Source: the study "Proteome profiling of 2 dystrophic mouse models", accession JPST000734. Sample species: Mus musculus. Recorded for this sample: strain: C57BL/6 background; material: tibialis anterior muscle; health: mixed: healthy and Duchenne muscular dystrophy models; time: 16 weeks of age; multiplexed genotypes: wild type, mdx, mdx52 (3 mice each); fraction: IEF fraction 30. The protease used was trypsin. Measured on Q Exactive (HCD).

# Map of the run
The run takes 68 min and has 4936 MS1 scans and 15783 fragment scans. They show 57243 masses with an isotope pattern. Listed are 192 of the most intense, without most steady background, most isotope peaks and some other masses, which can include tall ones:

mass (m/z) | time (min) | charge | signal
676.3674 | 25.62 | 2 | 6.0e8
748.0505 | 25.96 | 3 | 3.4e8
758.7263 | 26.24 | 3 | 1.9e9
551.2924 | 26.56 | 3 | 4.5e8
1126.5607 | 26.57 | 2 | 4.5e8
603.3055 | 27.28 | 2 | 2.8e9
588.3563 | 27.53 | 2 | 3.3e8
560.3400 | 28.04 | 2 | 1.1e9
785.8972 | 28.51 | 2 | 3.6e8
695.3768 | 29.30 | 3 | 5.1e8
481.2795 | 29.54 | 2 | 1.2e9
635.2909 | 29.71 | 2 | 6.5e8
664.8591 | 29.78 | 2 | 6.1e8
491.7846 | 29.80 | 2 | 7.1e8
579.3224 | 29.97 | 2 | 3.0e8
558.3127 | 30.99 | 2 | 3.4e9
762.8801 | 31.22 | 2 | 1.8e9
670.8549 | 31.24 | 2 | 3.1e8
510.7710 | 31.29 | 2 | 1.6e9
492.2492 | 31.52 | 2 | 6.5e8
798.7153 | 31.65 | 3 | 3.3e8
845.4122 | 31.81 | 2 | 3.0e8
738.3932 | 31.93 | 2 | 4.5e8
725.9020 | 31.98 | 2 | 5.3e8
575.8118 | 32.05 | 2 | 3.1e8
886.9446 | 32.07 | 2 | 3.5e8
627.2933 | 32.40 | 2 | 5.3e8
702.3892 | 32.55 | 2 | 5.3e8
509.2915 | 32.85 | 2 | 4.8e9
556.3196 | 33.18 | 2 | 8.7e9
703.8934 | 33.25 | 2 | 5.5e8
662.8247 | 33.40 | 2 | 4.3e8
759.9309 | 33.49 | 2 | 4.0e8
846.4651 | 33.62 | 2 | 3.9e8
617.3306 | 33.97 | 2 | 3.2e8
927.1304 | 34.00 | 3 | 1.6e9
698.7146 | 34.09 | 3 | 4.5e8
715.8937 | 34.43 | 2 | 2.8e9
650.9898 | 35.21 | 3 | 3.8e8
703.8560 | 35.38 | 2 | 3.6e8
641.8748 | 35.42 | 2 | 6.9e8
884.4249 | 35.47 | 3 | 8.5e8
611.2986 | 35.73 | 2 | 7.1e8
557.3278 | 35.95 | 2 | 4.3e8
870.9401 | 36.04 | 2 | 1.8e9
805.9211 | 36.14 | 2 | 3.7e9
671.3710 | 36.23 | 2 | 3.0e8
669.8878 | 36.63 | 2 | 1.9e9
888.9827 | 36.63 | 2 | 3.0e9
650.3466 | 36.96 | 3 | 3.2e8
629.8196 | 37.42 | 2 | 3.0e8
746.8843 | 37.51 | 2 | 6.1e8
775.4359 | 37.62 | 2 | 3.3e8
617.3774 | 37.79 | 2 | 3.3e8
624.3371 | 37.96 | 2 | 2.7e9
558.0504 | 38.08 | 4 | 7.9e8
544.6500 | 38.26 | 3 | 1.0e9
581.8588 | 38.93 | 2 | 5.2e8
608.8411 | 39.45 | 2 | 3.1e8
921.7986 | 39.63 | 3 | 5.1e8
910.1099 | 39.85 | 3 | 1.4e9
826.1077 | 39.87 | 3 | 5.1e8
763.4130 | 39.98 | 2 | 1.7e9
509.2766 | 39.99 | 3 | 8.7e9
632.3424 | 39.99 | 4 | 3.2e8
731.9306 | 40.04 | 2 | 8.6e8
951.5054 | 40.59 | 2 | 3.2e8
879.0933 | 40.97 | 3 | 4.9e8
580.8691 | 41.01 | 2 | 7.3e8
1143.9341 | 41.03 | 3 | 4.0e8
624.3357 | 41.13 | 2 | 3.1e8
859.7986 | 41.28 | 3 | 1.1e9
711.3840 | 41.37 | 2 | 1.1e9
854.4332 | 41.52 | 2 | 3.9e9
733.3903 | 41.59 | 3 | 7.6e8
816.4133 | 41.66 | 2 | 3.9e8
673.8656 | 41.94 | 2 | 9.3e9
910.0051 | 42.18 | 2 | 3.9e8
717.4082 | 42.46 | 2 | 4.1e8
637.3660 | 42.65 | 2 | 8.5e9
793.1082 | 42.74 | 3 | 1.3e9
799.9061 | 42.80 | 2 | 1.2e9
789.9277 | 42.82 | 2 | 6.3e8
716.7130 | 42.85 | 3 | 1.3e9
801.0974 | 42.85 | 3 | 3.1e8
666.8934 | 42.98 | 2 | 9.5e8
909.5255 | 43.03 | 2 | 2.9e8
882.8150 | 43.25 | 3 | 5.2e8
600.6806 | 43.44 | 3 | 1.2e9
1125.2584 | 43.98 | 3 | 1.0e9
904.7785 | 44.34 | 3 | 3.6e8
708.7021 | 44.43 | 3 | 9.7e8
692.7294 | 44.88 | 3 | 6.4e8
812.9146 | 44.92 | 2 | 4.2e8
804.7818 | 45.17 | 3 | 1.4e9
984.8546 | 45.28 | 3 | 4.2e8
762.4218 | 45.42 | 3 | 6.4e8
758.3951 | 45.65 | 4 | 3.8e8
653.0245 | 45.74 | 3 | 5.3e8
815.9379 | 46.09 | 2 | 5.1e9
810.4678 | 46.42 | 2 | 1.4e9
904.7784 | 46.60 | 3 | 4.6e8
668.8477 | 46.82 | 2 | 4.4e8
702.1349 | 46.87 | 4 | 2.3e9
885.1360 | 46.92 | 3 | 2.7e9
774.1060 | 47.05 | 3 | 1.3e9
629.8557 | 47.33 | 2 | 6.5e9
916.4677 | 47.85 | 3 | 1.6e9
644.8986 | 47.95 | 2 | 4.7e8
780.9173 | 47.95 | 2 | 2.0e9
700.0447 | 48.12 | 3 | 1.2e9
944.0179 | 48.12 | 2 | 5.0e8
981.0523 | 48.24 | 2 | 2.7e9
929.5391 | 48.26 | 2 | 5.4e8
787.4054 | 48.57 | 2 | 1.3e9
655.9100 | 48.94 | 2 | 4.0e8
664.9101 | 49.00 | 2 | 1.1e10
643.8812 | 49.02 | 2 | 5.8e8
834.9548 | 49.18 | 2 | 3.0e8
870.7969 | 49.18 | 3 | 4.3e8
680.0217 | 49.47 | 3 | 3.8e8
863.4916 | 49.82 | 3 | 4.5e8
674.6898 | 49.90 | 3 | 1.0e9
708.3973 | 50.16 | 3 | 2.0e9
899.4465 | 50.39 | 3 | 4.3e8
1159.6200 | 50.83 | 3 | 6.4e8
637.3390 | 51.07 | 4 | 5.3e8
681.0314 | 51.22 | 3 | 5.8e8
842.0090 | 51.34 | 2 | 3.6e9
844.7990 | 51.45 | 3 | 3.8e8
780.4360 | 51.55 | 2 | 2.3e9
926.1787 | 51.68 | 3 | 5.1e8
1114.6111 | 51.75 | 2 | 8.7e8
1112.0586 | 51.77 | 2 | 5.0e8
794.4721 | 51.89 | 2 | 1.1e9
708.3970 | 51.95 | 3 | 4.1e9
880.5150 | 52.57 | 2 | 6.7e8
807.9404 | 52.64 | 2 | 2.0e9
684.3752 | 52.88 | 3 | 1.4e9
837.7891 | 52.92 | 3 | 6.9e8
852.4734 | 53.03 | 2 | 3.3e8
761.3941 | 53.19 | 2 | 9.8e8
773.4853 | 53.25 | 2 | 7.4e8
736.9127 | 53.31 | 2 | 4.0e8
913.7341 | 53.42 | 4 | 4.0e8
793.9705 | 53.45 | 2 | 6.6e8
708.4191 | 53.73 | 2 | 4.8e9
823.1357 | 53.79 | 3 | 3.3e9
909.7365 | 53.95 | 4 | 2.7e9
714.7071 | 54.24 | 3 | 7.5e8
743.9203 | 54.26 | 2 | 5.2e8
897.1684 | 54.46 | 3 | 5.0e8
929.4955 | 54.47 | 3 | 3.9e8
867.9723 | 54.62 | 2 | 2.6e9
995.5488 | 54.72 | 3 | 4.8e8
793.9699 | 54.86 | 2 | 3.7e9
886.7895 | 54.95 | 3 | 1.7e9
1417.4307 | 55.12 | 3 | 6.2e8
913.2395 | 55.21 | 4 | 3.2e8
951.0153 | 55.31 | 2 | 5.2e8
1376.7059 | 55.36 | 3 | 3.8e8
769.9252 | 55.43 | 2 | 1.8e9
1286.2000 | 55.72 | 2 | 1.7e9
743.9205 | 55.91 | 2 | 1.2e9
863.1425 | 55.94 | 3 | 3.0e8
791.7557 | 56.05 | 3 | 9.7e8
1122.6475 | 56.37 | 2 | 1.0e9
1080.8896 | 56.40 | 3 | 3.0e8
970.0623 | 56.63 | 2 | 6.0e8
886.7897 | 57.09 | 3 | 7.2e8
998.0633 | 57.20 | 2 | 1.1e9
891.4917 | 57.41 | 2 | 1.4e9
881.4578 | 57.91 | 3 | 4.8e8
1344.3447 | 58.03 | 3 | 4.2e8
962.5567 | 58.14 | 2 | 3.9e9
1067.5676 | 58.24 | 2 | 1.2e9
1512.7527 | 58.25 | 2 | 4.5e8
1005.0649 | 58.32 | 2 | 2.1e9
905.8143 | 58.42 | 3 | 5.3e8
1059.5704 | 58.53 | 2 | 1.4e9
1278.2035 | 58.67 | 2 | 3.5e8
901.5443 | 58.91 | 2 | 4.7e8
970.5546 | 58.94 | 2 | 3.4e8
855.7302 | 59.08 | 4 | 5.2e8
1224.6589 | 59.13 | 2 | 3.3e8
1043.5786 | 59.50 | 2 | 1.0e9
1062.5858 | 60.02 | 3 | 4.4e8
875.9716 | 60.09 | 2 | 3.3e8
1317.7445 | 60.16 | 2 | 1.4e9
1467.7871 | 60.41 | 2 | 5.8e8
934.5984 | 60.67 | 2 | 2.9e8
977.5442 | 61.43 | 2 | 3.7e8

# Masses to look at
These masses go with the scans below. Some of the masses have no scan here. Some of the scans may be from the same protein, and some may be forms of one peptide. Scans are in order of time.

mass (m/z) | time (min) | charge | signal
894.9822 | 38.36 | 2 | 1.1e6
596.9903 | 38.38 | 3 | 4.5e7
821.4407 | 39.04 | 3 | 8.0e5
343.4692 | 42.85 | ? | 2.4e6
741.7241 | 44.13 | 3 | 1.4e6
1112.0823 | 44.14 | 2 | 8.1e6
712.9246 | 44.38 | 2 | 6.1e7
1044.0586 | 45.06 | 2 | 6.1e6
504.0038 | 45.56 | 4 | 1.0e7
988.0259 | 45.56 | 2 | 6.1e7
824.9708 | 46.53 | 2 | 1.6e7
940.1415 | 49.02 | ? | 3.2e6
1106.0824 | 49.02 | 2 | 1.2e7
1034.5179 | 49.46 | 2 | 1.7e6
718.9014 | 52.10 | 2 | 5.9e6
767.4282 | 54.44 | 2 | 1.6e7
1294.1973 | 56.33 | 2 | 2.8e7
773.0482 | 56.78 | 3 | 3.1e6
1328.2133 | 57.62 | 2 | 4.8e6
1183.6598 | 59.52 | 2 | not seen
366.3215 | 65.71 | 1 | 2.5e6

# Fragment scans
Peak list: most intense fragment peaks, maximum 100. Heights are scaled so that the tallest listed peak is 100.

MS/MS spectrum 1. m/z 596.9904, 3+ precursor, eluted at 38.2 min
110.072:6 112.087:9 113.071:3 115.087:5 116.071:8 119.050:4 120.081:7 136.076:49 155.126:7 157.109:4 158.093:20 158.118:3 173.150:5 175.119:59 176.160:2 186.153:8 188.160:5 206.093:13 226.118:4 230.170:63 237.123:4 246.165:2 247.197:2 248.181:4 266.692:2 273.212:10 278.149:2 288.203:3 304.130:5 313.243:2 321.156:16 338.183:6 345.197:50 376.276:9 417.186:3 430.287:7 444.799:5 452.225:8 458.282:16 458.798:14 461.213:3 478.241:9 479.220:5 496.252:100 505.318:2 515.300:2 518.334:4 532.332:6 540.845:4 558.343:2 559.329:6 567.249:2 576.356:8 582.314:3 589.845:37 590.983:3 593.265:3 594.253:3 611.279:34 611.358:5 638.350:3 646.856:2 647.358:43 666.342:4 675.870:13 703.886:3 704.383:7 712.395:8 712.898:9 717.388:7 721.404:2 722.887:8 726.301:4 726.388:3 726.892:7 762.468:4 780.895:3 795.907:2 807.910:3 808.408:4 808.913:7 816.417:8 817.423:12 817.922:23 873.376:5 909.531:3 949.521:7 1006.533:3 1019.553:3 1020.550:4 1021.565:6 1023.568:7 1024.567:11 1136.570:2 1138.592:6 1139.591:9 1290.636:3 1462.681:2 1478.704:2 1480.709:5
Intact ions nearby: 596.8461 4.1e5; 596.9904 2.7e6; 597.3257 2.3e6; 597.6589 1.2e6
Candidate: (+229.16)-DITK(+229.16)FDDGTYR (confidence 99%)
From: Titin (Ttn, A2ASS6)
Peak assignments: 175.119 = y1 +R, 338.183 = y2 +Y, 496.252 = y4 +GT, 611.279 = y5 +D, 726.301 = y6 +D, 873.376 = y7 +F, 666.342 = y9²⁺ +TK(+229.16), 722.887 = y10²⁺ +I, 345.197 = b1 +(+229.16)-D, 458.282 = b2 +I, 559.329 = b3 +T, 458.798 = b4²⁺ +K(+229.16), 532.332 = b5²⁺ +F, 589.845 = b6²⁺ +D, 647.358 = b7²⁺ +D, 675.870 = b8²⁺ +G, 726.388 = b9²⁺ +T, 157.109 = y1-H2O, 158.093 = y1-NH3, 321.156 = y2-NH3, 478.241 = y4-H2O, 593.265 = y5-H2O, 594.253 = y5-NH3, 638.350 = b7-H2O²⁺, 717.388 = b9-H2O²⁺, 430.287 = a2, 590.983 = parent-H2O³⁺, 112.087 = imm(R-NH3), 120.081 = imm(F), 136.076 = imm(Y), 230.170 = whole tag

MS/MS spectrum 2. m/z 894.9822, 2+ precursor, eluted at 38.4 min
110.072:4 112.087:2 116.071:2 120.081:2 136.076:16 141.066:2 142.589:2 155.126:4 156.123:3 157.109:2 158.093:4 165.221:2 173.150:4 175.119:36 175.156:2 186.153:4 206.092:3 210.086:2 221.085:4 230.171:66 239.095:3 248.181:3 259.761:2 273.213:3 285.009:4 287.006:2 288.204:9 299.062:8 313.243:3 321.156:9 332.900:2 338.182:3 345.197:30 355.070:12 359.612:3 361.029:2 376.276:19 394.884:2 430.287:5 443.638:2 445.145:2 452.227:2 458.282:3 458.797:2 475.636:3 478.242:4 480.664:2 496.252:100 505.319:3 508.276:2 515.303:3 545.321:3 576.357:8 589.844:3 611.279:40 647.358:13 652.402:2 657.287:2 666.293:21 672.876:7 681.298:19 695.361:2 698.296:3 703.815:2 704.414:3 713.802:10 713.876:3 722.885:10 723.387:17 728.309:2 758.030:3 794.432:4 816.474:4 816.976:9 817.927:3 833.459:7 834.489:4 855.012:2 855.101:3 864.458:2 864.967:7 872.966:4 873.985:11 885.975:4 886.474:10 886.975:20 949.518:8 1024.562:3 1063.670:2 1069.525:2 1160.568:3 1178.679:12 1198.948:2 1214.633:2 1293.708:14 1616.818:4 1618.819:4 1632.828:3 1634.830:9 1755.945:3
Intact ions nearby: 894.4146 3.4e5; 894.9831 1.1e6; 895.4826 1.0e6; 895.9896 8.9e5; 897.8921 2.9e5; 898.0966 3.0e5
The same neutral mass as scan 1, in a different charge state and at about the same time. Recurring here: scan 1's b2, b6²⁺, b7²⁺, y1, y2, y4, y5 and y10²⁺.
Candidate: (+229.16)-DITK(+229.16)FDDGTYR (confidence 98%)
From: Titin (Ttn, A2ASS6)
Peak assignments: 175.119 = y1 +R, 338.182 = y2 +Y, 496.252 = y4 +GT, 611.279 = y5 +D, 722.885 = y10²⁺, 345.197 = b1 +(+229.16)-D, 458.282 = b2 +I, 1178.679 = b6, 589.844 = b6²⁺, 1293.708 = b7 +D, 647.358 = b7²⁺, 157.109 = y1-H2O, 158.093 = y1-NH3, 321.156 = y2-NH3, 478.242 = y4-H2O, 713.876 = y10-H2O²⁺, 430.287 = a2, 885.975 = parent-H2O²⁺, 886.474 = parent-NH3²⁺, 112.087 = imm(R-NH3), 120.081 = imm(F), 136.076 = imm(Y), 230.171 = whole tag, 723.387 = y10²⁺ M+1, 886.975 = parent-NH3²⁺ M+1

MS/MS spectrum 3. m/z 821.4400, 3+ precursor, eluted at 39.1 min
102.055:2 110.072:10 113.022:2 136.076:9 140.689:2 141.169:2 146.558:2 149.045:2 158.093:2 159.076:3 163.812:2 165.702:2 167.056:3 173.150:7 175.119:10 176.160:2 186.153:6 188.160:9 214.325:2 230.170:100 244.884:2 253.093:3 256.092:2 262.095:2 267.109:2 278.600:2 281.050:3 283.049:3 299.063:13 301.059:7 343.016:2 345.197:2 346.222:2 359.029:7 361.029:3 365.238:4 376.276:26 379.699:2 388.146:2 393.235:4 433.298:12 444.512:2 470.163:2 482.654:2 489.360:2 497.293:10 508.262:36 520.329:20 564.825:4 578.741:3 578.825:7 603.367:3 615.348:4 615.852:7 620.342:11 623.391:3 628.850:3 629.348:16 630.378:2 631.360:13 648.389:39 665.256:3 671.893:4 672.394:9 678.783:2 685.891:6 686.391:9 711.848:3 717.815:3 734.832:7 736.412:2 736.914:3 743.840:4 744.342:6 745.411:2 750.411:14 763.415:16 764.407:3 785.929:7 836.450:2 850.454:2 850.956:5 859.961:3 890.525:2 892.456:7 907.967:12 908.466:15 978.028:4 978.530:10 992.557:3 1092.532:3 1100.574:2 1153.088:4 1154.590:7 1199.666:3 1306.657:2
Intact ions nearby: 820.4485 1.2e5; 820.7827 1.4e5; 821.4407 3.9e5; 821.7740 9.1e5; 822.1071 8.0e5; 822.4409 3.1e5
Candidate: (+229.16)-YDAGK(+229.16)YTIEAEN(+0.98)QSGK(+229.16) (confidence 99%)
From: Titin (Ttn, A2ASS6)
Peak assignments: 376.276 = y1 +K(+229.16), 433.298 = y2 +G, 520.329 = y3 +S, 648.389 = y4 +Q, 763.415 = y5 +N(+0.98), 892.456 = y6 +E, 1092.532 = y8 +EA, 978.028 = y14²⁺, 393.235 = b1 +(+229.16)-Y, 508.262 = b2 +D, 497.293 = b5²⁺ +AGK(+229.16), 578.825 = b6²⁺ +Y, 629.348 = b7²⁺ +T, 685.891 = b8²⁺ +I, 750.411 = b9²⁺ +E, 785.929 = b10²⁺ +A, 850.454 = b11²⁺ +E, 907.967 = b12²⁺ +N(+0.98), 630.378 = y4-H2O, 631.360 = y4-NH3, 745.411 = y5-H2O, 620.342 = b7-H2O²⁺, 365.238 = a1, 388.146 = internal-N(+0.98)QSG, 102.055 = imm(E), 136.076 = imm(Y), 230.170 = whole tag, 686.391 = b8²⁺ M+1, 908.466 = b12²⁺ M+1

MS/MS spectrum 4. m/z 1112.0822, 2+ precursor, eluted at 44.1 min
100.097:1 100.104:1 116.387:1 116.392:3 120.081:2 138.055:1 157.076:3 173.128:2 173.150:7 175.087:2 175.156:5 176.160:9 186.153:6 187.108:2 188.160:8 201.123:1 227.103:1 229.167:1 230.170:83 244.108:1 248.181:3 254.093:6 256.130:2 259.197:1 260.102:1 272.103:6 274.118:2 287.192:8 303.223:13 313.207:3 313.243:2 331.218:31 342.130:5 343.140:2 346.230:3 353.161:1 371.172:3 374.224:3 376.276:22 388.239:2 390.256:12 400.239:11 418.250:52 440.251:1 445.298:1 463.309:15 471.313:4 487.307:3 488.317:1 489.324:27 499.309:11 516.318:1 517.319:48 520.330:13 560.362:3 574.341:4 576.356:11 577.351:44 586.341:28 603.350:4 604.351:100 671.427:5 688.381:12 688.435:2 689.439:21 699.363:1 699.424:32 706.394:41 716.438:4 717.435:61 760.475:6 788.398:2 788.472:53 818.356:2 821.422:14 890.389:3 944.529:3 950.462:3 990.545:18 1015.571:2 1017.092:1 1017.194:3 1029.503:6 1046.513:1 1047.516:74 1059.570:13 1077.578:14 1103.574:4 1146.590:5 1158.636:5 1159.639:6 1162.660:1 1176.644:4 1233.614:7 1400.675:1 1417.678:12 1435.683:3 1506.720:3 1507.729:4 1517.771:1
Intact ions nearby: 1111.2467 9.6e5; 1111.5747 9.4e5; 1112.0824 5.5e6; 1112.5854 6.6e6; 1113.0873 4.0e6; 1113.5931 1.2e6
Candidate: (+229.16)-TSVSLAW(+15.99)SVPEDEGGSK(+229.16) (confidence 90%)
From: Titin (Ttn, A2ASS6)
Peak assignments: 376.276 = y1 +K(+229.16), 463.309 = y2 +S, 520.330 = y3 +G, 577.351 = y4 +G, 706.394 = y5 +E, 821.422 = y6 +D, 950.462 = y7 +E, 1047.516 = y8 +P, 1146.590 = y9 +V, 1233.614 = y10 +S, 1435.683 = y11 +W(+15.99), 1506.720 = y12 +A, 331.218 = b1 +(+229.16)-T, 418.250 = b2 +S, 517.319 = b3 +V, 604.351 = b4 +S, 717.435 = b5 +L, 788.472 = b6 +A, 990.545 = b7 +W(+15.99), 1077.578 = b8 +S, 1176.644 = b9 +V, 1517.771 = b12 +PED, 445.298 = y2-H2O, 688.381 = y5-H2O, 1029.503 = y8-H2O, 1417.678 = y11-H2O, 400.239 = b2-H2O, 499.309 = b3-H2O, 586.341 = b4-H2O, 699.424 = b5-H2O, 1059.570 = b8-H2O, 1158.636 = b9-H2O, 303.223 = a1, 390.256 = a2, 489.324 = a3, 576.356 = a4, 689.439 = a5, 760.475 = a6, 1103.574 = parent-NH3²⁺, 173.128 = internal-SL-CO, 187.108 = internal-SV, 201.123 = internal-SL, 227.103 = internal-PE, 274.118 = internal-AW(+15.99), 342.130 = internal-PED, 230.170 = whole tag, 1159.639 = b9-H2O M+1, 1507.729 = y12 M+1

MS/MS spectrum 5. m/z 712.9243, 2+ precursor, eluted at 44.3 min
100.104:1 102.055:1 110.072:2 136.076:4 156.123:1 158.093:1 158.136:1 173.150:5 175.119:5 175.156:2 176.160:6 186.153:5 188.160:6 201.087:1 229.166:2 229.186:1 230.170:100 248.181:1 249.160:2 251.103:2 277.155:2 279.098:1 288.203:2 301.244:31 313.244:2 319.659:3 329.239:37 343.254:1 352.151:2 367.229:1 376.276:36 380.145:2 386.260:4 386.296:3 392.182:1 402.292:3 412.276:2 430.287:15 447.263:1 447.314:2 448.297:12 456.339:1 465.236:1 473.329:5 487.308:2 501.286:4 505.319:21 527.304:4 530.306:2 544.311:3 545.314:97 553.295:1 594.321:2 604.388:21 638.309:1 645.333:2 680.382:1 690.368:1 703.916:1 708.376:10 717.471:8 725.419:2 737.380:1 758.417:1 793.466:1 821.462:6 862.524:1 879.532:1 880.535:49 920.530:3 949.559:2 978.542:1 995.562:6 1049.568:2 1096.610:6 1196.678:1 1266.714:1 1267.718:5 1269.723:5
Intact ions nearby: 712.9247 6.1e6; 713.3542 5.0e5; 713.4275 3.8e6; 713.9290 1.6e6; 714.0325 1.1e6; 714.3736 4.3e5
Candidate: (+229.16)-VTN(+0.98)YIVEK(+229.16) (confidence 99%)
From: Titin (Ttn, A2ASS6)
Peak assignments: 376.276 = y1 +K(+229.16), 505.319 = y2 +E, 604.388 = y3 +V, 717.471 = y4 +I, 880.535 = y5 +Y, 995.562 = y6 +N(+0.98), 1096.610 = y7 +T, 329.239 = b1 +(+229.16)-V, 430.287 = b2 +T, 545.314 = b3 +N(+0.98), 708.376 = b4 +Y, 821.462 = b5 +I, 920.530 = b6 +V, 1049.568 = b7 +E, 487.308 = y2-H2O, 862.524 = y5-H2O, 978.542 = y6-NH3, 412.276 = b2-H2O, 527.304 = b3-H2O, 690.368 = b4-H2O, 301.244 = a1, 402.292 = a2, 680.382 = a4, 793.466 = a5, 703.916 = parent-H2O²⁺, 249.160 = internal-YI-CO, 251.103 = internal-N(+0.98)Y-CO, 277.155 = internal-YI, 279.098 = internal-N(+0.98)Y, 380.145 = internal-TN(+0.98)Y, 392.182 = internal-N(+0.98)YI, 102.055 = imm(E), 136.076 = imm(Y), 230.170 = whole tag

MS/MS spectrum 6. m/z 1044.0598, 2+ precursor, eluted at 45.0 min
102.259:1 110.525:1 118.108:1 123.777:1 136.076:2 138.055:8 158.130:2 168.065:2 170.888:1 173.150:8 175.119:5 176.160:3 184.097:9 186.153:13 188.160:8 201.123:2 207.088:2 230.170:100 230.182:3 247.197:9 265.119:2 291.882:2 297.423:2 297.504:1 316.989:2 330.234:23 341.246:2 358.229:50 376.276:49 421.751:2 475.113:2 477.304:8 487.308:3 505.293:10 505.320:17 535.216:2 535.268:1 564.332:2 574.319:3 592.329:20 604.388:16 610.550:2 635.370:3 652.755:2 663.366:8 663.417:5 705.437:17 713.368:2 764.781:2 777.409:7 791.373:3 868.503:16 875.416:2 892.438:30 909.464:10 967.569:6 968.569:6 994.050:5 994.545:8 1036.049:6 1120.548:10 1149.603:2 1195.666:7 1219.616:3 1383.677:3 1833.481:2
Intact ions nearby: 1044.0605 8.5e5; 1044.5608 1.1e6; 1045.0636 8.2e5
Candidate: (+229.16)-QFSANDK(+100.02)VYTVEK(+229.16) (confidence 90%)
From: Phosphoglucomutase-1 (Pgm1, Q9D0F9)
Peak assignments: 376.276 = y1 +K(+229.16), 505.320 = y2 +E, 604.388 = y3 +V, 705.437 = y4 +T, 868.503 = y5 +Y, 967.569 = y6 +V, 1195.666 = y7 +K(+100.02), 358.229 = b1 +(+229.16)-Q, 505.293 = b2 +F, 592.329 = b3 +S, 663.366 = b4 +A, 777.409 = b5 +N, 892.438 = b6 +D, 1120.548 = b7 +K(+100.02), 1219.616 = b8 +V, 487.308 = y2-H2O, 574.319 = b3-H2O, 875.416 = b6-NH3, 330.234 = a1, 477.304 = a2, 564.332 = a3, 635.370 = a4, 201.123 = internal-TV, 265.119 = internal-YT, 136.076 = imm(Y), 230.170 = whole tag, 968.569 = y6 M+1

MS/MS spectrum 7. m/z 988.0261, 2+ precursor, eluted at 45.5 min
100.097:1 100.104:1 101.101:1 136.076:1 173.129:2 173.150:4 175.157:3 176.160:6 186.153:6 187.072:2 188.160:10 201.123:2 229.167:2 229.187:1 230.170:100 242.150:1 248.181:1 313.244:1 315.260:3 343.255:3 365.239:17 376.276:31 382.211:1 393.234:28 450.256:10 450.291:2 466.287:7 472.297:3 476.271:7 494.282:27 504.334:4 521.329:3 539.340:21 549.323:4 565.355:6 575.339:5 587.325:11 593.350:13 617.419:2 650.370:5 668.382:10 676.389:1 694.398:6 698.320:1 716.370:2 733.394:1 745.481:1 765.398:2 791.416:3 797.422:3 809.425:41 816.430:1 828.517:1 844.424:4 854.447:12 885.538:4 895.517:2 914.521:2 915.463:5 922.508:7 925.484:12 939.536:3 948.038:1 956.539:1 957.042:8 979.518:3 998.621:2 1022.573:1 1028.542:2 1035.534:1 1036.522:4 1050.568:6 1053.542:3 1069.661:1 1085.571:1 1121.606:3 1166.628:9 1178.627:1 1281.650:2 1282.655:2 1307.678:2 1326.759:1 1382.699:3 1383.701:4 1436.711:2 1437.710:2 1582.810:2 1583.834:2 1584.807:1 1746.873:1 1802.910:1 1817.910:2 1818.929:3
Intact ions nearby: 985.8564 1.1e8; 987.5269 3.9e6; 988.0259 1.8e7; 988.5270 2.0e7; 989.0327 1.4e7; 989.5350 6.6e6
Candidate: (+229.16)-YTVTDLQAGEEYK(+229.16) (confidence 99%)
From: Titin (Ttn, A2ASS6)
Peak assignments: 376.276 = y1 +K(+229.16), 539.340 = y2 +Y, 668.382 = y3 +E, 797.422 = y4 +E, 854.447 = y5 +G, 925.484 = y6 +A, 1053.542 = y7 +Q, 1166.628 = y8 +L, 1281.650 = y9 +D, 1382.699 = y10 +T, 1582.810 = y12 +TV, 393.234 = b1 +(+229.16)-Y, 494.282 = b2 +T, 593.350 = b3 +V, 694.398 = b4 +T, 809.425 = b5 +D, 922.508 = b6 +L, 1050.568 = b7 +Q, 1121.606 = b8 +A, 1178.627 = b9 +G, 1307.678 = b10 +E, 1436.711 = b11 +E, 521.329 = y2-H2O, 650.370 = y3-H2O, 1035.534 = y7-H2O, 1036.522 = y7-NH3, 476.271 = b2-H2O, 575.339 = b3-H2O, 676.389 = b4-H2O, 791.416 = b5-H2O, 365.239 = a1, 466.287 = a2, 565.355 = a3, 1022.573 = a7, 979.518 = parent-NH3²⁺, 173.129 = internal-TV-CO, 187.072 = internal-GE, 201.123 = internal-TV, 242.150 = internal-LQ, 136.076 = imm(Y), 230.170 = whole tag, 1282.655 = y9 M+1, 1383.701 = y10 M+1, 1437.710 = b11 M+1

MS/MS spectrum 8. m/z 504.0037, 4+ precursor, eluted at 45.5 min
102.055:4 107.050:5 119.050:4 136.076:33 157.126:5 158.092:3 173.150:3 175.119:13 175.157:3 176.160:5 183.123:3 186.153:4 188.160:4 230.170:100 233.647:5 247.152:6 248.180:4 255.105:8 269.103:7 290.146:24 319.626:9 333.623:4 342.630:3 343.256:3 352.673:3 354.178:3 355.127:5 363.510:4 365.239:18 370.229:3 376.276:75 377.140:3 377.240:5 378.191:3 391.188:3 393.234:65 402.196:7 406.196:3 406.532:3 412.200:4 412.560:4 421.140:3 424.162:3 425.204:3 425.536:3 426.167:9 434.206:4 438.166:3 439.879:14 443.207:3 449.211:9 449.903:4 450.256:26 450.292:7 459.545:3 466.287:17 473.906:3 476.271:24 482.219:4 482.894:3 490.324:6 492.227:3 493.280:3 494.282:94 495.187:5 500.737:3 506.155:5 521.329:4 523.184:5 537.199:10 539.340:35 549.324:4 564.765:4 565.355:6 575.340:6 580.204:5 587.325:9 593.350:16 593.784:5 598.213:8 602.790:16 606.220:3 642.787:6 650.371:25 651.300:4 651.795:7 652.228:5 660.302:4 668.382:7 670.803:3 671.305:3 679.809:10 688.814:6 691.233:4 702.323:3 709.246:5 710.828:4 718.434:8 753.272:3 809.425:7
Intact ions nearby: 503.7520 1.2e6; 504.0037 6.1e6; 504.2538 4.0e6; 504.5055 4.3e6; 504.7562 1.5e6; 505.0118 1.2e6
Compared with scan 7, this peptide measures about 37.95 Da heavier. Shared peaks include scan 7's b1, b2, b3, b5, y1, y2 and y3.
Candidate: (+229.16)-YTVTDLQAGEEYK(+229.16), carrying a calcium ion in place of two protons (+37.947 Da) at an undetermined site (confidence 90%)
From: Titin (Ttn, A2ASS6)
Peak assignments: 376.276 = y1 +K(+229.16), 539.340 = y2 +Y, 668.382 = y3 +E, 482.219 = y6²⁺ +AGE(+37.95), 602.790 = y8²⁺ +LQ, 660.302 = y9²⁺ +D, 710.828 = y10²⁺ +T, 393.234 = b1 +(+229.16)-Y, 494.282 = b2 +T, 593.350 = b3 +V, 809.425 = b5 +TD, 521.329 = y2-H2O, 650.371 = y3-H2O, 593.784 = y8-H2O²⁺, 651.300 = y9-H2O²⁺, 651.795 = y9-NH3²⁺, 476.271 = b2-H2O, 575.340 = b3-H2O, 365.239 = a1, 466.287 = a2, 565.355 = a3, 102.055 = imm(E), 136.076 = imm(Y), 230.170 = whole tag

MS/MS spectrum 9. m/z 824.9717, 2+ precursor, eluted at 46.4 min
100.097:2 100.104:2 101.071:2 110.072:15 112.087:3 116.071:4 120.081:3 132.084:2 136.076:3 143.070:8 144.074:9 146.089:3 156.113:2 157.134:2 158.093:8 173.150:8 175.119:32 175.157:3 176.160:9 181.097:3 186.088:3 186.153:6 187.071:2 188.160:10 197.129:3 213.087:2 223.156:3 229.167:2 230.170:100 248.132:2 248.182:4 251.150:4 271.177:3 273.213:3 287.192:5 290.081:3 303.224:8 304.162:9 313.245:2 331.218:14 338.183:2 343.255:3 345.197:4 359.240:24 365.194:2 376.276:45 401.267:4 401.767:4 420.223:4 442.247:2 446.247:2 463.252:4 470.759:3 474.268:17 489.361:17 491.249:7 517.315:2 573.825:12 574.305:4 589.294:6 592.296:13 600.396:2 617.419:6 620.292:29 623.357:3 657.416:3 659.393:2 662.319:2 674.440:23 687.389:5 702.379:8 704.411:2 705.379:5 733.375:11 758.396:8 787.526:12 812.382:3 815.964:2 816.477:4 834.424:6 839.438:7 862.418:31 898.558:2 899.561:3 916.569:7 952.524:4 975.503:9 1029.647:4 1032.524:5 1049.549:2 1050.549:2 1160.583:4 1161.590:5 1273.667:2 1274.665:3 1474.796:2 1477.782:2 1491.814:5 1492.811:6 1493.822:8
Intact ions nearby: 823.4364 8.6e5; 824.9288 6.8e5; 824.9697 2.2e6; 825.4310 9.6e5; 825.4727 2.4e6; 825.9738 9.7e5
Candidate: (+229.16)-TC(+57.02)EIEIGQLK(+229.16) (confidence 99%)
From: Titin (Ttn, A2ASS6)
Peak assignments: 376.276 = y1 +K(+229.16), 489.361 = y2 +L, 617.419 = y3 +Q, 674.440 = y4 +G, 787.526 = y5 +I, 916.569 = y6 +E, 1029.647 = y7 +I, 331.218 = b1 +(+229.16)-T, 491.249 = b2 +C(+57.02), 620.292 = b3 +E, 733.375 = b4 +I, 862.418 = b5 +E, 975.503 = b6 +I, 1032.524 = b7 +G, 1160.583 = b8 +Q, 1273.667 = b9 +L, 600.396 = y3-NH3, 657.416 = y4-NH3, 898.558 = y6-H2O, 303.224 = a1, 463.252 = a2, 592.296 = a3, 705.379 = a4, 834.424 = a5, 815.964 = parent-H2O²⁺, 101.071 = imm(Q), 230.170 = whole tag, 1161.590 = b8 M+1, 1274.665 = b9 M+1

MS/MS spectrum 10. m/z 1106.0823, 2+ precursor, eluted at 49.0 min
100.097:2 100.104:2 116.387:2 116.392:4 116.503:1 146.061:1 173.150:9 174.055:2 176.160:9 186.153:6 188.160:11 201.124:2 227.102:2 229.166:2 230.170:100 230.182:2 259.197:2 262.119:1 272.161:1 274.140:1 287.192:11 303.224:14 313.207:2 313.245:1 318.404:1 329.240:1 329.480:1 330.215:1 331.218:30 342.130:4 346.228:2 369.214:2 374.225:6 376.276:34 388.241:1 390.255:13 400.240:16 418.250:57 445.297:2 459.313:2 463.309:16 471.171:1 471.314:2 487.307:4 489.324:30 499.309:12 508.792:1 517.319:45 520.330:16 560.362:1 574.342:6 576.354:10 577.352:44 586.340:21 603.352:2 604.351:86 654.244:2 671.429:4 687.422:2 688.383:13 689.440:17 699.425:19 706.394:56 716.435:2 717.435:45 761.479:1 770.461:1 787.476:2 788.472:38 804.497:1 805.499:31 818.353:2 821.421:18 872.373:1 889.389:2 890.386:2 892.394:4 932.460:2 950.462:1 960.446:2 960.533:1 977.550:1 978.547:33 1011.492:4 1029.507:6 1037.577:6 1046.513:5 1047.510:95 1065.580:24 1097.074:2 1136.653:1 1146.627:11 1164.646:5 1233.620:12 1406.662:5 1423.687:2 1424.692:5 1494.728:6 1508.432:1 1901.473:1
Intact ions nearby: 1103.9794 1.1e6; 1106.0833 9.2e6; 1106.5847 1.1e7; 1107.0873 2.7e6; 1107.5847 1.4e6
Relative to scan 4, the neutral mass is about 12.00 Da lighter. Recurring here: that scan's y2, y3, y4, y5, y6, y7, y8 and y10. Shifted by that mass: that scan's b7 to 978.547, b8 to 1065.580, b9 to 1164.646, y11 to 1423.687, y12 to 1494.728.
Candidate: (+229.16)-TSVSLAW(+3.99)SVPEDEGGSK(+229.16) (confidence 90%)
From: Titin (Ttn, A2ASS6)
Peak assignments: 376.276 = y1 +K(+229.16), 463.309 = y2 +S, 520.330 = y3 +G, 577.352 = y4 +G, 706.394 = y5 +E, 821.421 = y6 +D, 950.462 = y7 +E, 1047.510 = y8 +P, 1233.620 = y10 +SV, 1423.687 = y11 +W(+3.99), 1494.728 = y12 +A, 331.218 = b1 +(+229.16)-T, 418.250 = b2 +S, 517.319 = b3 +V, 604.351 = b4 +S, 717.435 = b5 +L, 788.472 = b6 +A, 978.547 = b7 +W(+3.99), 1065.580 = b8 +S, 1164.646 = b9 +V, 445.297 = y2-H2O, 688.383 = y5-H2O, 932.460 = y7-H2O, 1029.507 = y8-H2O, 1406.662 = y11-NH3, 400.240 = b2-H2O, 499.309 = b3-H2O, 586.340 = b4-H2O, 699.425 = b5-H2O, 770.461 = b6-H2O, 960.533 = b7-H2O, 1146.627 = b9-H2O, 303.224 = a1, 390.255 = a2, 489.324 = a3, 576.354 = a4, 689.440 = a5, 1037.577 = a8, 1136.653 = a9, 1097.074 = parent-H2O²⁺, 201.124 = internal-SL, 227.102 = internal-PE, 262.119 = internal-AW(+3.99), 272.161 = internal-SLA, 274.140 = internal-SVS, 342.130 = internal-PED, 471.171 = internal-PEDE, 230.170 = whole tag

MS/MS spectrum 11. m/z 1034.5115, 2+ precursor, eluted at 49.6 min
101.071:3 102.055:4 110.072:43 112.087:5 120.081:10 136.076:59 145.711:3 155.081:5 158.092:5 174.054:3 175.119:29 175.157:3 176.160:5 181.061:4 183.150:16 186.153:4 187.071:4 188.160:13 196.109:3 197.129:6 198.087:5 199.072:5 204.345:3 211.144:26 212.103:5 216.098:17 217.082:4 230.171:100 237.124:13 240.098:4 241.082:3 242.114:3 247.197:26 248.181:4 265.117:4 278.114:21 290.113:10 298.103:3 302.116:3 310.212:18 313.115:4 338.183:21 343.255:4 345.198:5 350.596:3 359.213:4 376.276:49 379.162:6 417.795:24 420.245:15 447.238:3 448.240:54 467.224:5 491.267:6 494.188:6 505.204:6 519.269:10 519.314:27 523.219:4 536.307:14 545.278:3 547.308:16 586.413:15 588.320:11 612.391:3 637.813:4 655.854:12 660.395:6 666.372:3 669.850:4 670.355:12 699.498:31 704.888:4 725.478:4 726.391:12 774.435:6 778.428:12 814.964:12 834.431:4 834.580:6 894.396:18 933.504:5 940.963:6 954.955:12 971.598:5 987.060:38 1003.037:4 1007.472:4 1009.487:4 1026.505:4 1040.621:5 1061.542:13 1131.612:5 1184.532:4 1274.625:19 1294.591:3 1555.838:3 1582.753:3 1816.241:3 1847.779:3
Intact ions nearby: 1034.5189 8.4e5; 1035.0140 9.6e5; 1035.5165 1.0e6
Candidate: (+229.16)-W(+31.99)VLNGTELPNSEEYR (confidence 90%)
From: Titin (Ttn, A2ASS6)
Peak assignments: 175.119 = y1 +R, 338.183 = y2 +Y, 467.224 = y3 +E, 894.396 = y7, 1007.472 = y8 +L, 1294.591 = y11 +GTE, 448.240 = b1 +(+229.16)-W(+31.99), 547.308 = b2 +V, 660.395 = b3 +L, 774.435 = b4 +N, 1061.542 = b7 +GTE, 158.092 = y1-NH3, 420.245 = a1, 519.314 = a2, 102.055 = imm(E), 112.087 = imm(R-NH3), 136.076 = imm(Y), 230.171 = whole tag

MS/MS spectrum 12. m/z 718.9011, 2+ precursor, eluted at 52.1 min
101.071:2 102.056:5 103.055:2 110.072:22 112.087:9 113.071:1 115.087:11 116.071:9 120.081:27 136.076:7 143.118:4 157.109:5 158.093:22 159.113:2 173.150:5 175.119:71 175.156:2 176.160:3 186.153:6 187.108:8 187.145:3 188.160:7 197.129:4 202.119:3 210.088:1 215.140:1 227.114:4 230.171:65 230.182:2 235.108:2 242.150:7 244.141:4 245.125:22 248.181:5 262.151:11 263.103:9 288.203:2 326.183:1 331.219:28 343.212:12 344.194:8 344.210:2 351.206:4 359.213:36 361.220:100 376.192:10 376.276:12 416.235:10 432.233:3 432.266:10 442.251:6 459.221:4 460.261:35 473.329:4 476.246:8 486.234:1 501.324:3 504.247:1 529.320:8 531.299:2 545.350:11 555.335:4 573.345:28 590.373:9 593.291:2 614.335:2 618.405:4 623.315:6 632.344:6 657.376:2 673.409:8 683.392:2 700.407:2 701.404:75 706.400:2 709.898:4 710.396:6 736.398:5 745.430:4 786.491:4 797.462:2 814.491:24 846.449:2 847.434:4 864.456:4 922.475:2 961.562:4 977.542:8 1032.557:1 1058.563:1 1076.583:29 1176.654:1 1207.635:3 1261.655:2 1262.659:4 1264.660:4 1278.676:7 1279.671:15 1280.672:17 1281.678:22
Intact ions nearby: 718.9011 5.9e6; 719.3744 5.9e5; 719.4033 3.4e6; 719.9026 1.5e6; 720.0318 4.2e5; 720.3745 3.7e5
Candidate: (+229.16)-ETLQIFDVSR (confidence 99%)
From: Titin (Ttn, A2ASS6)
Peak assignments: 175.119 = y1 +R, 262.151 = y2 +S, 361.220 = y3 +V, 476.246 = y4 +D, 623.315 = y5 +F, 736.398 = y6 +I, 864.456 = y7 +Q, 977.542 = y8 +L, 359.213 = b1 +(+229.16)-E, 460.261 = b2 +T, 573.345 = b3 +L, 701.404 = b4 +Q, 814.491 = b5 +I, 961.562 = b6 +F, 1076.583 = b7 +D, 157.109 = y1-H2O, 158.093 = y1-NH3, 244.141 = y2-H2O, 245.125 = y2-NH3, 343.212 = y3-H2O, 344.194 = y3-NH3, 459.221 = y4-NH3, 846.449 = y7-H2O, 847.434 = y7-NH3, 442.251 = b2-H2O, 555.335 = b3-H2O, 683.392 = b4-H2O, 797.462 = b5-NH3, 1058.563 = b7-H2O, 331.219 = a1, 432.266 = a2, 545.350 = a3, 673.409 = a4, 786.491 = a5, 709.898 = parent-H2O²⁺, 159.113 = internal-VS-CO, 187.108 = internal-VS, 187.145 = internal-TL-CO, 197.129 = internal-TL-H2O, 215.140 = internal-TL, 235.108 = internal-FD-CO, 242.150 = internal-LQ, 263.103 = internal-FD, 504.247 = internal-QIFD, 101.071 = imm(Q), 102.056 = imm(E), 112.087 = imm(R-NH3), 120.081 = imm(F), 230.171 = whole tag, 710.396 = parent-H2O²⁺ M+1

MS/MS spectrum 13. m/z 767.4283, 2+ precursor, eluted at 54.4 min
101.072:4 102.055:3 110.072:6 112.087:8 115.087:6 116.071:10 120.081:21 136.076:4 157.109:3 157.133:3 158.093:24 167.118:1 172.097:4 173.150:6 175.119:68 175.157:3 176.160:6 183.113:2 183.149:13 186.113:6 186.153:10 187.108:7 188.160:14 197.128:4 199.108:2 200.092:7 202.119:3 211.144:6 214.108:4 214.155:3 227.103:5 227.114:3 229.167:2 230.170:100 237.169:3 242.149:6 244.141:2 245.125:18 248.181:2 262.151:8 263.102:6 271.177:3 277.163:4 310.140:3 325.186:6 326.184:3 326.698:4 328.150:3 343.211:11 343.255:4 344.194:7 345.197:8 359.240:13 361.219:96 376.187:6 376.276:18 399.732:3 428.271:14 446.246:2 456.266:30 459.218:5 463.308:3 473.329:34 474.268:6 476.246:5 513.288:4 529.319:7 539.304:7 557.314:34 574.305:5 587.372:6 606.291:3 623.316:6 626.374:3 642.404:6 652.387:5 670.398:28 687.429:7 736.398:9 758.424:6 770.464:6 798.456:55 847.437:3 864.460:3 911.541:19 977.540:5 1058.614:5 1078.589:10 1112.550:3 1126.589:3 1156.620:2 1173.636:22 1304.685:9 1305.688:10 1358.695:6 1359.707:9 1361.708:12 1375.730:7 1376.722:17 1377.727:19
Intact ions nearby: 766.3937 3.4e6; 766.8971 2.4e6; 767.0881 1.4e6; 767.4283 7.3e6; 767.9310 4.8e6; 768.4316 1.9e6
Relative to scan 12, the neutral mass is about 97.05 Da heavier. Shared peaks include that scan's y1, y2, y3, y4, y5, y6, y7 and y8. Shifted by that mass: that scan's b1 to 456.266 (b2 here), b2 to 557.314 (b3 here), b3 to 670.398 (b4 here), b4 to 798.456 (b5 here), b5 to 911.541 (b6 here).
Candidate: (+229.16)-PETLQIFDVSR (confidence 99%)
From: Titin (Ttn, A2ASS6)
Peak assignments: 175.119 = y1 +R, 262.151 = y2 +S, 361.219 = y3 +V, 476.246 = y4 +D, 623.316 = y5 +F, 736.398 = y6 +I, 864.460 = y7 +Q, 977.540 = y8 +L, 1078.589 = y9 +T, 456.266 = b2 +(+229.16)-PE, 557.314 = b3 +T, 670.398 = b4 +L, 798.456 = b5 +Q, 911.541 = b6 +I, 1058.614 = b7 +F, 1173.636 = b8 +D, 157.109 = y1-H2O, 158.093 = y1-NH3, 244.141 = y2-H2O, 245.125 = y2-NH3, 343.211 = y3-H2O, 344.194 = y3-NH3, 459.218 = y4-NH3, 606.291 = y5-NH3, 847.437 = y7-NH3, 539.304 = b3-H2O, 652.387 = b4-H2O, 1156.620 = b8-NH3, 428.271 = a2, 529.319 = a3, 642.404 = a4, 770.464 = a5, 758.424 = parent-H2O²⁺, 187.108 = internal-VS, 214.155 = internal-LQ-CO, 242.149 = internal-LQ, 263.102 = internal-FD, 376.187 = internal-IFD, 101.072 = imm(Q), 102.055 = imm(E), 112.087 = imm(R-NH3), 120.081 = imm(F), 230.170 = whole tag

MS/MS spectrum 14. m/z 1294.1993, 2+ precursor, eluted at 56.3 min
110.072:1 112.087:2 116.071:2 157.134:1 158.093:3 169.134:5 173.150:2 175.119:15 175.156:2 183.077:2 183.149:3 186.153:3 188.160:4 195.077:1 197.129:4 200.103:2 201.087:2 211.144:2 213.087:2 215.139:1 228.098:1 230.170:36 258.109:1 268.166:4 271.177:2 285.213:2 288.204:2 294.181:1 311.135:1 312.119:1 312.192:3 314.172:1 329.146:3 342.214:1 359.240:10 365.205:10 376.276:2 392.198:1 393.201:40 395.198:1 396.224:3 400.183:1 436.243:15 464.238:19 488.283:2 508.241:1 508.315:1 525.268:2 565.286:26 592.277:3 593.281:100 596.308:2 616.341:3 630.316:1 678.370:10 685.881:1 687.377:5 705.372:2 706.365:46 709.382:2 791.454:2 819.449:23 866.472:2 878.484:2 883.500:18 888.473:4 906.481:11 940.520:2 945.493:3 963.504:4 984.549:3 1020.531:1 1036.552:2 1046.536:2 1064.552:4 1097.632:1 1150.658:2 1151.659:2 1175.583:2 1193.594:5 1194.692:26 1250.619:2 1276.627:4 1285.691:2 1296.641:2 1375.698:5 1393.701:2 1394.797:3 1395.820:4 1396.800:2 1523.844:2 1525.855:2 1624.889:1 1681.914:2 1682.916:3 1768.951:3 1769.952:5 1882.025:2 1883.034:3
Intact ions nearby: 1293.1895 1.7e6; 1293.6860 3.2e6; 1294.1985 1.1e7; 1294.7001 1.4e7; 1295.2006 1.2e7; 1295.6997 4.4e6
Candidate: (+229.16)-M(+31.99)AEILSGTETVPLTPVAQEALR (confidence 90%)
From: Titin (Ttn, A2ASS6)
Peak assignments: 175.119 = y1 +R, 288.204 = y2 +L, 359.240 = y3 +A, 488.283 = y4 +E, 616.341 = y5 +Q, 687.377 = y6 +A, 883.500 = y8 +PV, 984.549 = y9 +T, 1097.632 = y10 +L, 1194.692 = y11 +P, 1394.797 = y13 +TV, 1523.844 = y14 +E, 1624.889 = y15 +T, 1681.914 = y16 +G, 1768.951 = y17 +S, 1882.025 = y18 +L, 393.201 = b1 +(+229.16)-M(+31.99), 464.238 = b2 +A, 593.281 = b3 +E, 706.365 = b4 +I, 819.449 = b5 +L, 906.481 = b6 +S, 963.504 = b7 +G, 1064.552 = b8 +T, 1193.594 = b9 +E, 1393.701 = b11 +TV, 158.093 = y1-NH3, 271.177 = y2-NH3, 342.214 = y3-NH3, 866.472 = y8-NH3, 888.473 = b6-H2O, 945.493 = b7-H2O, 1046.536 = b8-H2O, 1175.583 = b9-H2O, 1276.627 = b10-H2O, 1375.698 = b11-H2O, 365.205 = a1, 436.243 = a2, 565.286 = a3, 678.370 = a4, 791.454 = a5, 878.484 = a6, 1036.552 = a8, 1285.691 = parent-NH3²⁺, 169.134 = internal-VP-CO, 183.077 = internal-AE-H2O, 183.149 = internal-PL-CO, 197.129 = internal-VP, 200.103 = internal-AQ, 201.087 = internal-AE, 211.144 = internal-PL, 215.139 = internal-LT, 258.109 = internal-QE, 268.166 = internal-PVA, 294.181 = internal-PLT-H2O, 311.135 = internal-AQE-H2O, 312.192 = internal-PLT, 314.172 = internal-AEI, 329.146 = internal-AQE, 396.224 = internal-PVAQ, 400.183 = internal-AQEA, 508.315 = internal-PLTPV, 525.268 = internal-PVAQE, 596.308 = internal-PVAQEA, 112.087 = imm(R-NH3), 230.170 = whole tag, 1682.916 = y16 M+1, 1883.034 = y18 M+1

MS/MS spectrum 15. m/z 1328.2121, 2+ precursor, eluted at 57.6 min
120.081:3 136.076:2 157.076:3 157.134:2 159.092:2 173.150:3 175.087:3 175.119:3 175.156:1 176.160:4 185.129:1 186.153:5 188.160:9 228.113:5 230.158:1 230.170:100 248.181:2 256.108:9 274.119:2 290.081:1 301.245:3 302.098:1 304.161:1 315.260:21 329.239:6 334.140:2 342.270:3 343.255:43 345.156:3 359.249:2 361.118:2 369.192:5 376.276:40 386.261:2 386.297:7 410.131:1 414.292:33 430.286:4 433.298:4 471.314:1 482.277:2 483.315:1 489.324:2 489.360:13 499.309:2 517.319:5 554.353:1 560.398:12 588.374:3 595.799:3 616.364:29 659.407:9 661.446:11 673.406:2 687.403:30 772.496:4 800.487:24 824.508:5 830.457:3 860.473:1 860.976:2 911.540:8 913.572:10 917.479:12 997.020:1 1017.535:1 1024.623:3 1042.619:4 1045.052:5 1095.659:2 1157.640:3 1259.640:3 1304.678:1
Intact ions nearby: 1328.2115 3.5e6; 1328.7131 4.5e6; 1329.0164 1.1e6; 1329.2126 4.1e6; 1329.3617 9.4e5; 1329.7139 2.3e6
Candidate: (+229.16)-LAW(+15.99)ALIEDNC(+57.02)EALSYTAIK(+229.16) (confidence 75%); alternatively something unlisted (confidence 25%)
From: Titin (Ttn, A2ASS6), if the peptide is right
Peak assignments: 376.276 = y1 +K(+229.16), 489.360 = y2 +I, 560.398 = y3 +A, 661.446 = y4 +T, 824.508 = y5 +Y, 911.540 = y6 +S, 1024.623 = y7 +L, 1095.659 = y8 +A, 343.255 = b1 +(+229.16)-L, 414.292 = b2 +A, 616.364 = b3 +W(+15.99), 687.403 = b4 +A, 800.487 = b5 +L, 913.572 = b6 +I, 1042.619 = b7 +E, 1157.640 = b8 +D, 359.249 = y1-NH3, 315.260 = a1, 386.297 = a2, 588.374 = a3, 659.407 = a4, 772.496 = a5, 157.134 = internal-AL-CO, 185.129 = internal-AL, 274.119 = internal-AW(+15.99), 290.081 = internal-C(+57.02)E, 345.156 = internal-AW(+15.99)A, 361.118 = internal-C(+57.02)EA, 136.076 = imm(Y), 159.092 = imm(W), 230.170 = whole tag

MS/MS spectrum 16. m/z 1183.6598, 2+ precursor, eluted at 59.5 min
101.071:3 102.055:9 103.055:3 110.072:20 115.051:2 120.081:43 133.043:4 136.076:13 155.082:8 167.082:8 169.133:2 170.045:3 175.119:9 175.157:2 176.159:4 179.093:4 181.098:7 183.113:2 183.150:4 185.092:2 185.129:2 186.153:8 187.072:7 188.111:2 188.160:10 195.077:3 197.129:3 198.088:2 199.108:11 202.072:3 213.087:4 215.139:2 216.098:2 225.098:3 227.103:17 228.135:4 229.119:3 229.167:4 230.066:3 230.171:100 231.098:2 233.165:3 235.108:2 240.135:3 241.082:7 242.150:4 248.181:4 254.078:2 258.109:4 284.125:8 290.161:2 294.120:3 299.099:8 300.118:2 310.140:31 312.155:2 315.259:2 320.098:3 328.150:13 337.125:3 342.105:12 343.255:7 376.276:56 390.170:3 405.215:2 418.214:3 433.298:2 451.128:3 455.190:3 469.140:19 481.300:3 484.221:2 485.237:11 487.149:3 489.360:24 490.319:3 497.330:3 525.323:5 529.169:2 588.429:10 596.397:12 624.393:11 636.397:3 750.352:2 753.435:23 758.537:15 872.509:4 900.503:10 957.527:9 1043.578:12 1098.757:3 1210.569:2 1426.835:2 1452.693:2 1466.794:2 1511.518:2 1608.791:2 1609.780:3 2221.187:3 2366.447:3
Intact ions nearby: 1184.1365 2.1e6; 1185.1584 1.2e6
Candidate: (+229.16)-PPTVEFGPEYFDGLVIK(+229.16) (confidence 99%)
From: Titin (Ttn, A2ASS6)
Peak assignments: 376.276 = y1 +K(+229.16), 489.360 = y2 +I, 588.429 = y3 +V, 758.537 = y5 +GL, 525.323 = b3 +(+229.16)-PPT, 624.393 = b4 +V, 753.435 = b5 +E, 900.503 = b6 +F, 957.527 = b7 +G, 1608.791 = b12, 497.330 = a3, 596.397 = a4, 872.509 = a6, 284.125 = internal-GPE, 390.170 = internal-PEY, 102.055 = imm(E), 120.081 = imm(F), 136.076 = imm(Y), 230.171 = whole tag

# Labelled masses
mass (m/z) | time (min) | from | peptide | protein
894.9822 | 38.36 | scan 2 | (+229.16)-DITK(+229.16)FDDGTYR | Ttn
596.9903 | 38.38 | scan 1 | (+229.16)-DITK(+229.16)FDDGTYR | Ttn
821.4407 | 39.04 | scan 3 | (+229.16)-YDAGK(+229.16)YTIEAEN(+0.98)QSGK(+229.16) | Ttn
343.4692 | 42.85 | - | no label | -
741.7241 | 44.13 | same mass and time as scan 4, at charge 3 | (+229.16)-TSVSLAW(+15.99)SVPEDEGGSK(+229.16) | Ttn
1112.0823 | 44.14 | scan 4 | (+229.16)-TSVSLAW(+15.99)SVPEDEGGSK(+229.16) | Ttn
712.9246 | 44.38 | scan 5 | (+229.16)-VTN(+0.98)YIVEK(+229.16) | Ttn
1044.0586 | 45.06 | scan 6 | (+229.16)-QFSANDK(+100.02)VYTVEK(+229.16) | Pgm1
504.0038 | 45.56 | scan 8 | (+229.16)-YTVTDLQAGEEYK(+229.16) with a calcium ion in place of two protons (+37.947 Da); the site is not settled | Ttn
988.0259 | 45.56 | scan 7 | (+229.16)-YTVTDLQAGEEYK(+229.16) | Ttn
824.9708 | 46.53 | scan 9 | (+229.16)-TC(+57.02)EIEIGQLK(+229.16) | Ttn
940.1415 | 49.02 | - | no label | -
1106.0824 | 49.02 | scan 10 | (+229.16)-TSVSLAW(+3.99)SVPEDEGGSK(+229.16) | Ttn
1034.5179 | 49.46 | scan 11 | (+229.16)-W(+31.99)VLNGTELPNSEEYR | Ttn
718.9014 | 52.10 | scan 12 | (+229.16)-ETLQIFDVSR | Ttn
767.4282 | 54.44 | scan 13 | (+229.16)-PETLQIFDVSR | Ttn
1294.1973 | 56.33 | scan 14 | (+229.16)-M(+31.99)AEILSGTETVPLTPVAQEALR | Ttn
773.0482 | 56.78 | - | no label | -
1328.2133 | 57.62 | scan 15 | (+229.16)-LAW(+15.99)ALIEDNC(+57.02)EALSYTAIK(+229.16) (uncertain) | Ttn, if the peptide is right
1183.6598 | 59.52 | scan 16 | (+229.16)-PPTVEFGPEYFDGLVIK(+229.16) | Ttn
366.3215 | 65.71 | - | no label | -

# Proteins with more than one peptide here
- Scans 1, 2, 3, 4, 5, 7, 8, 9, 10, 11, 12, 13, 14 and 16: 11 peptides of Titin (Ttn, A2ASS6). These scans cover residues 29306-29315, 29744-29760, 30102-30114, 31299-31314, 31724-31734, 31836-31852, 32942-32949, 33419-33429, 33703-33724 and 34859-34873 of its 35213 residues. Scan 15 may belong here too.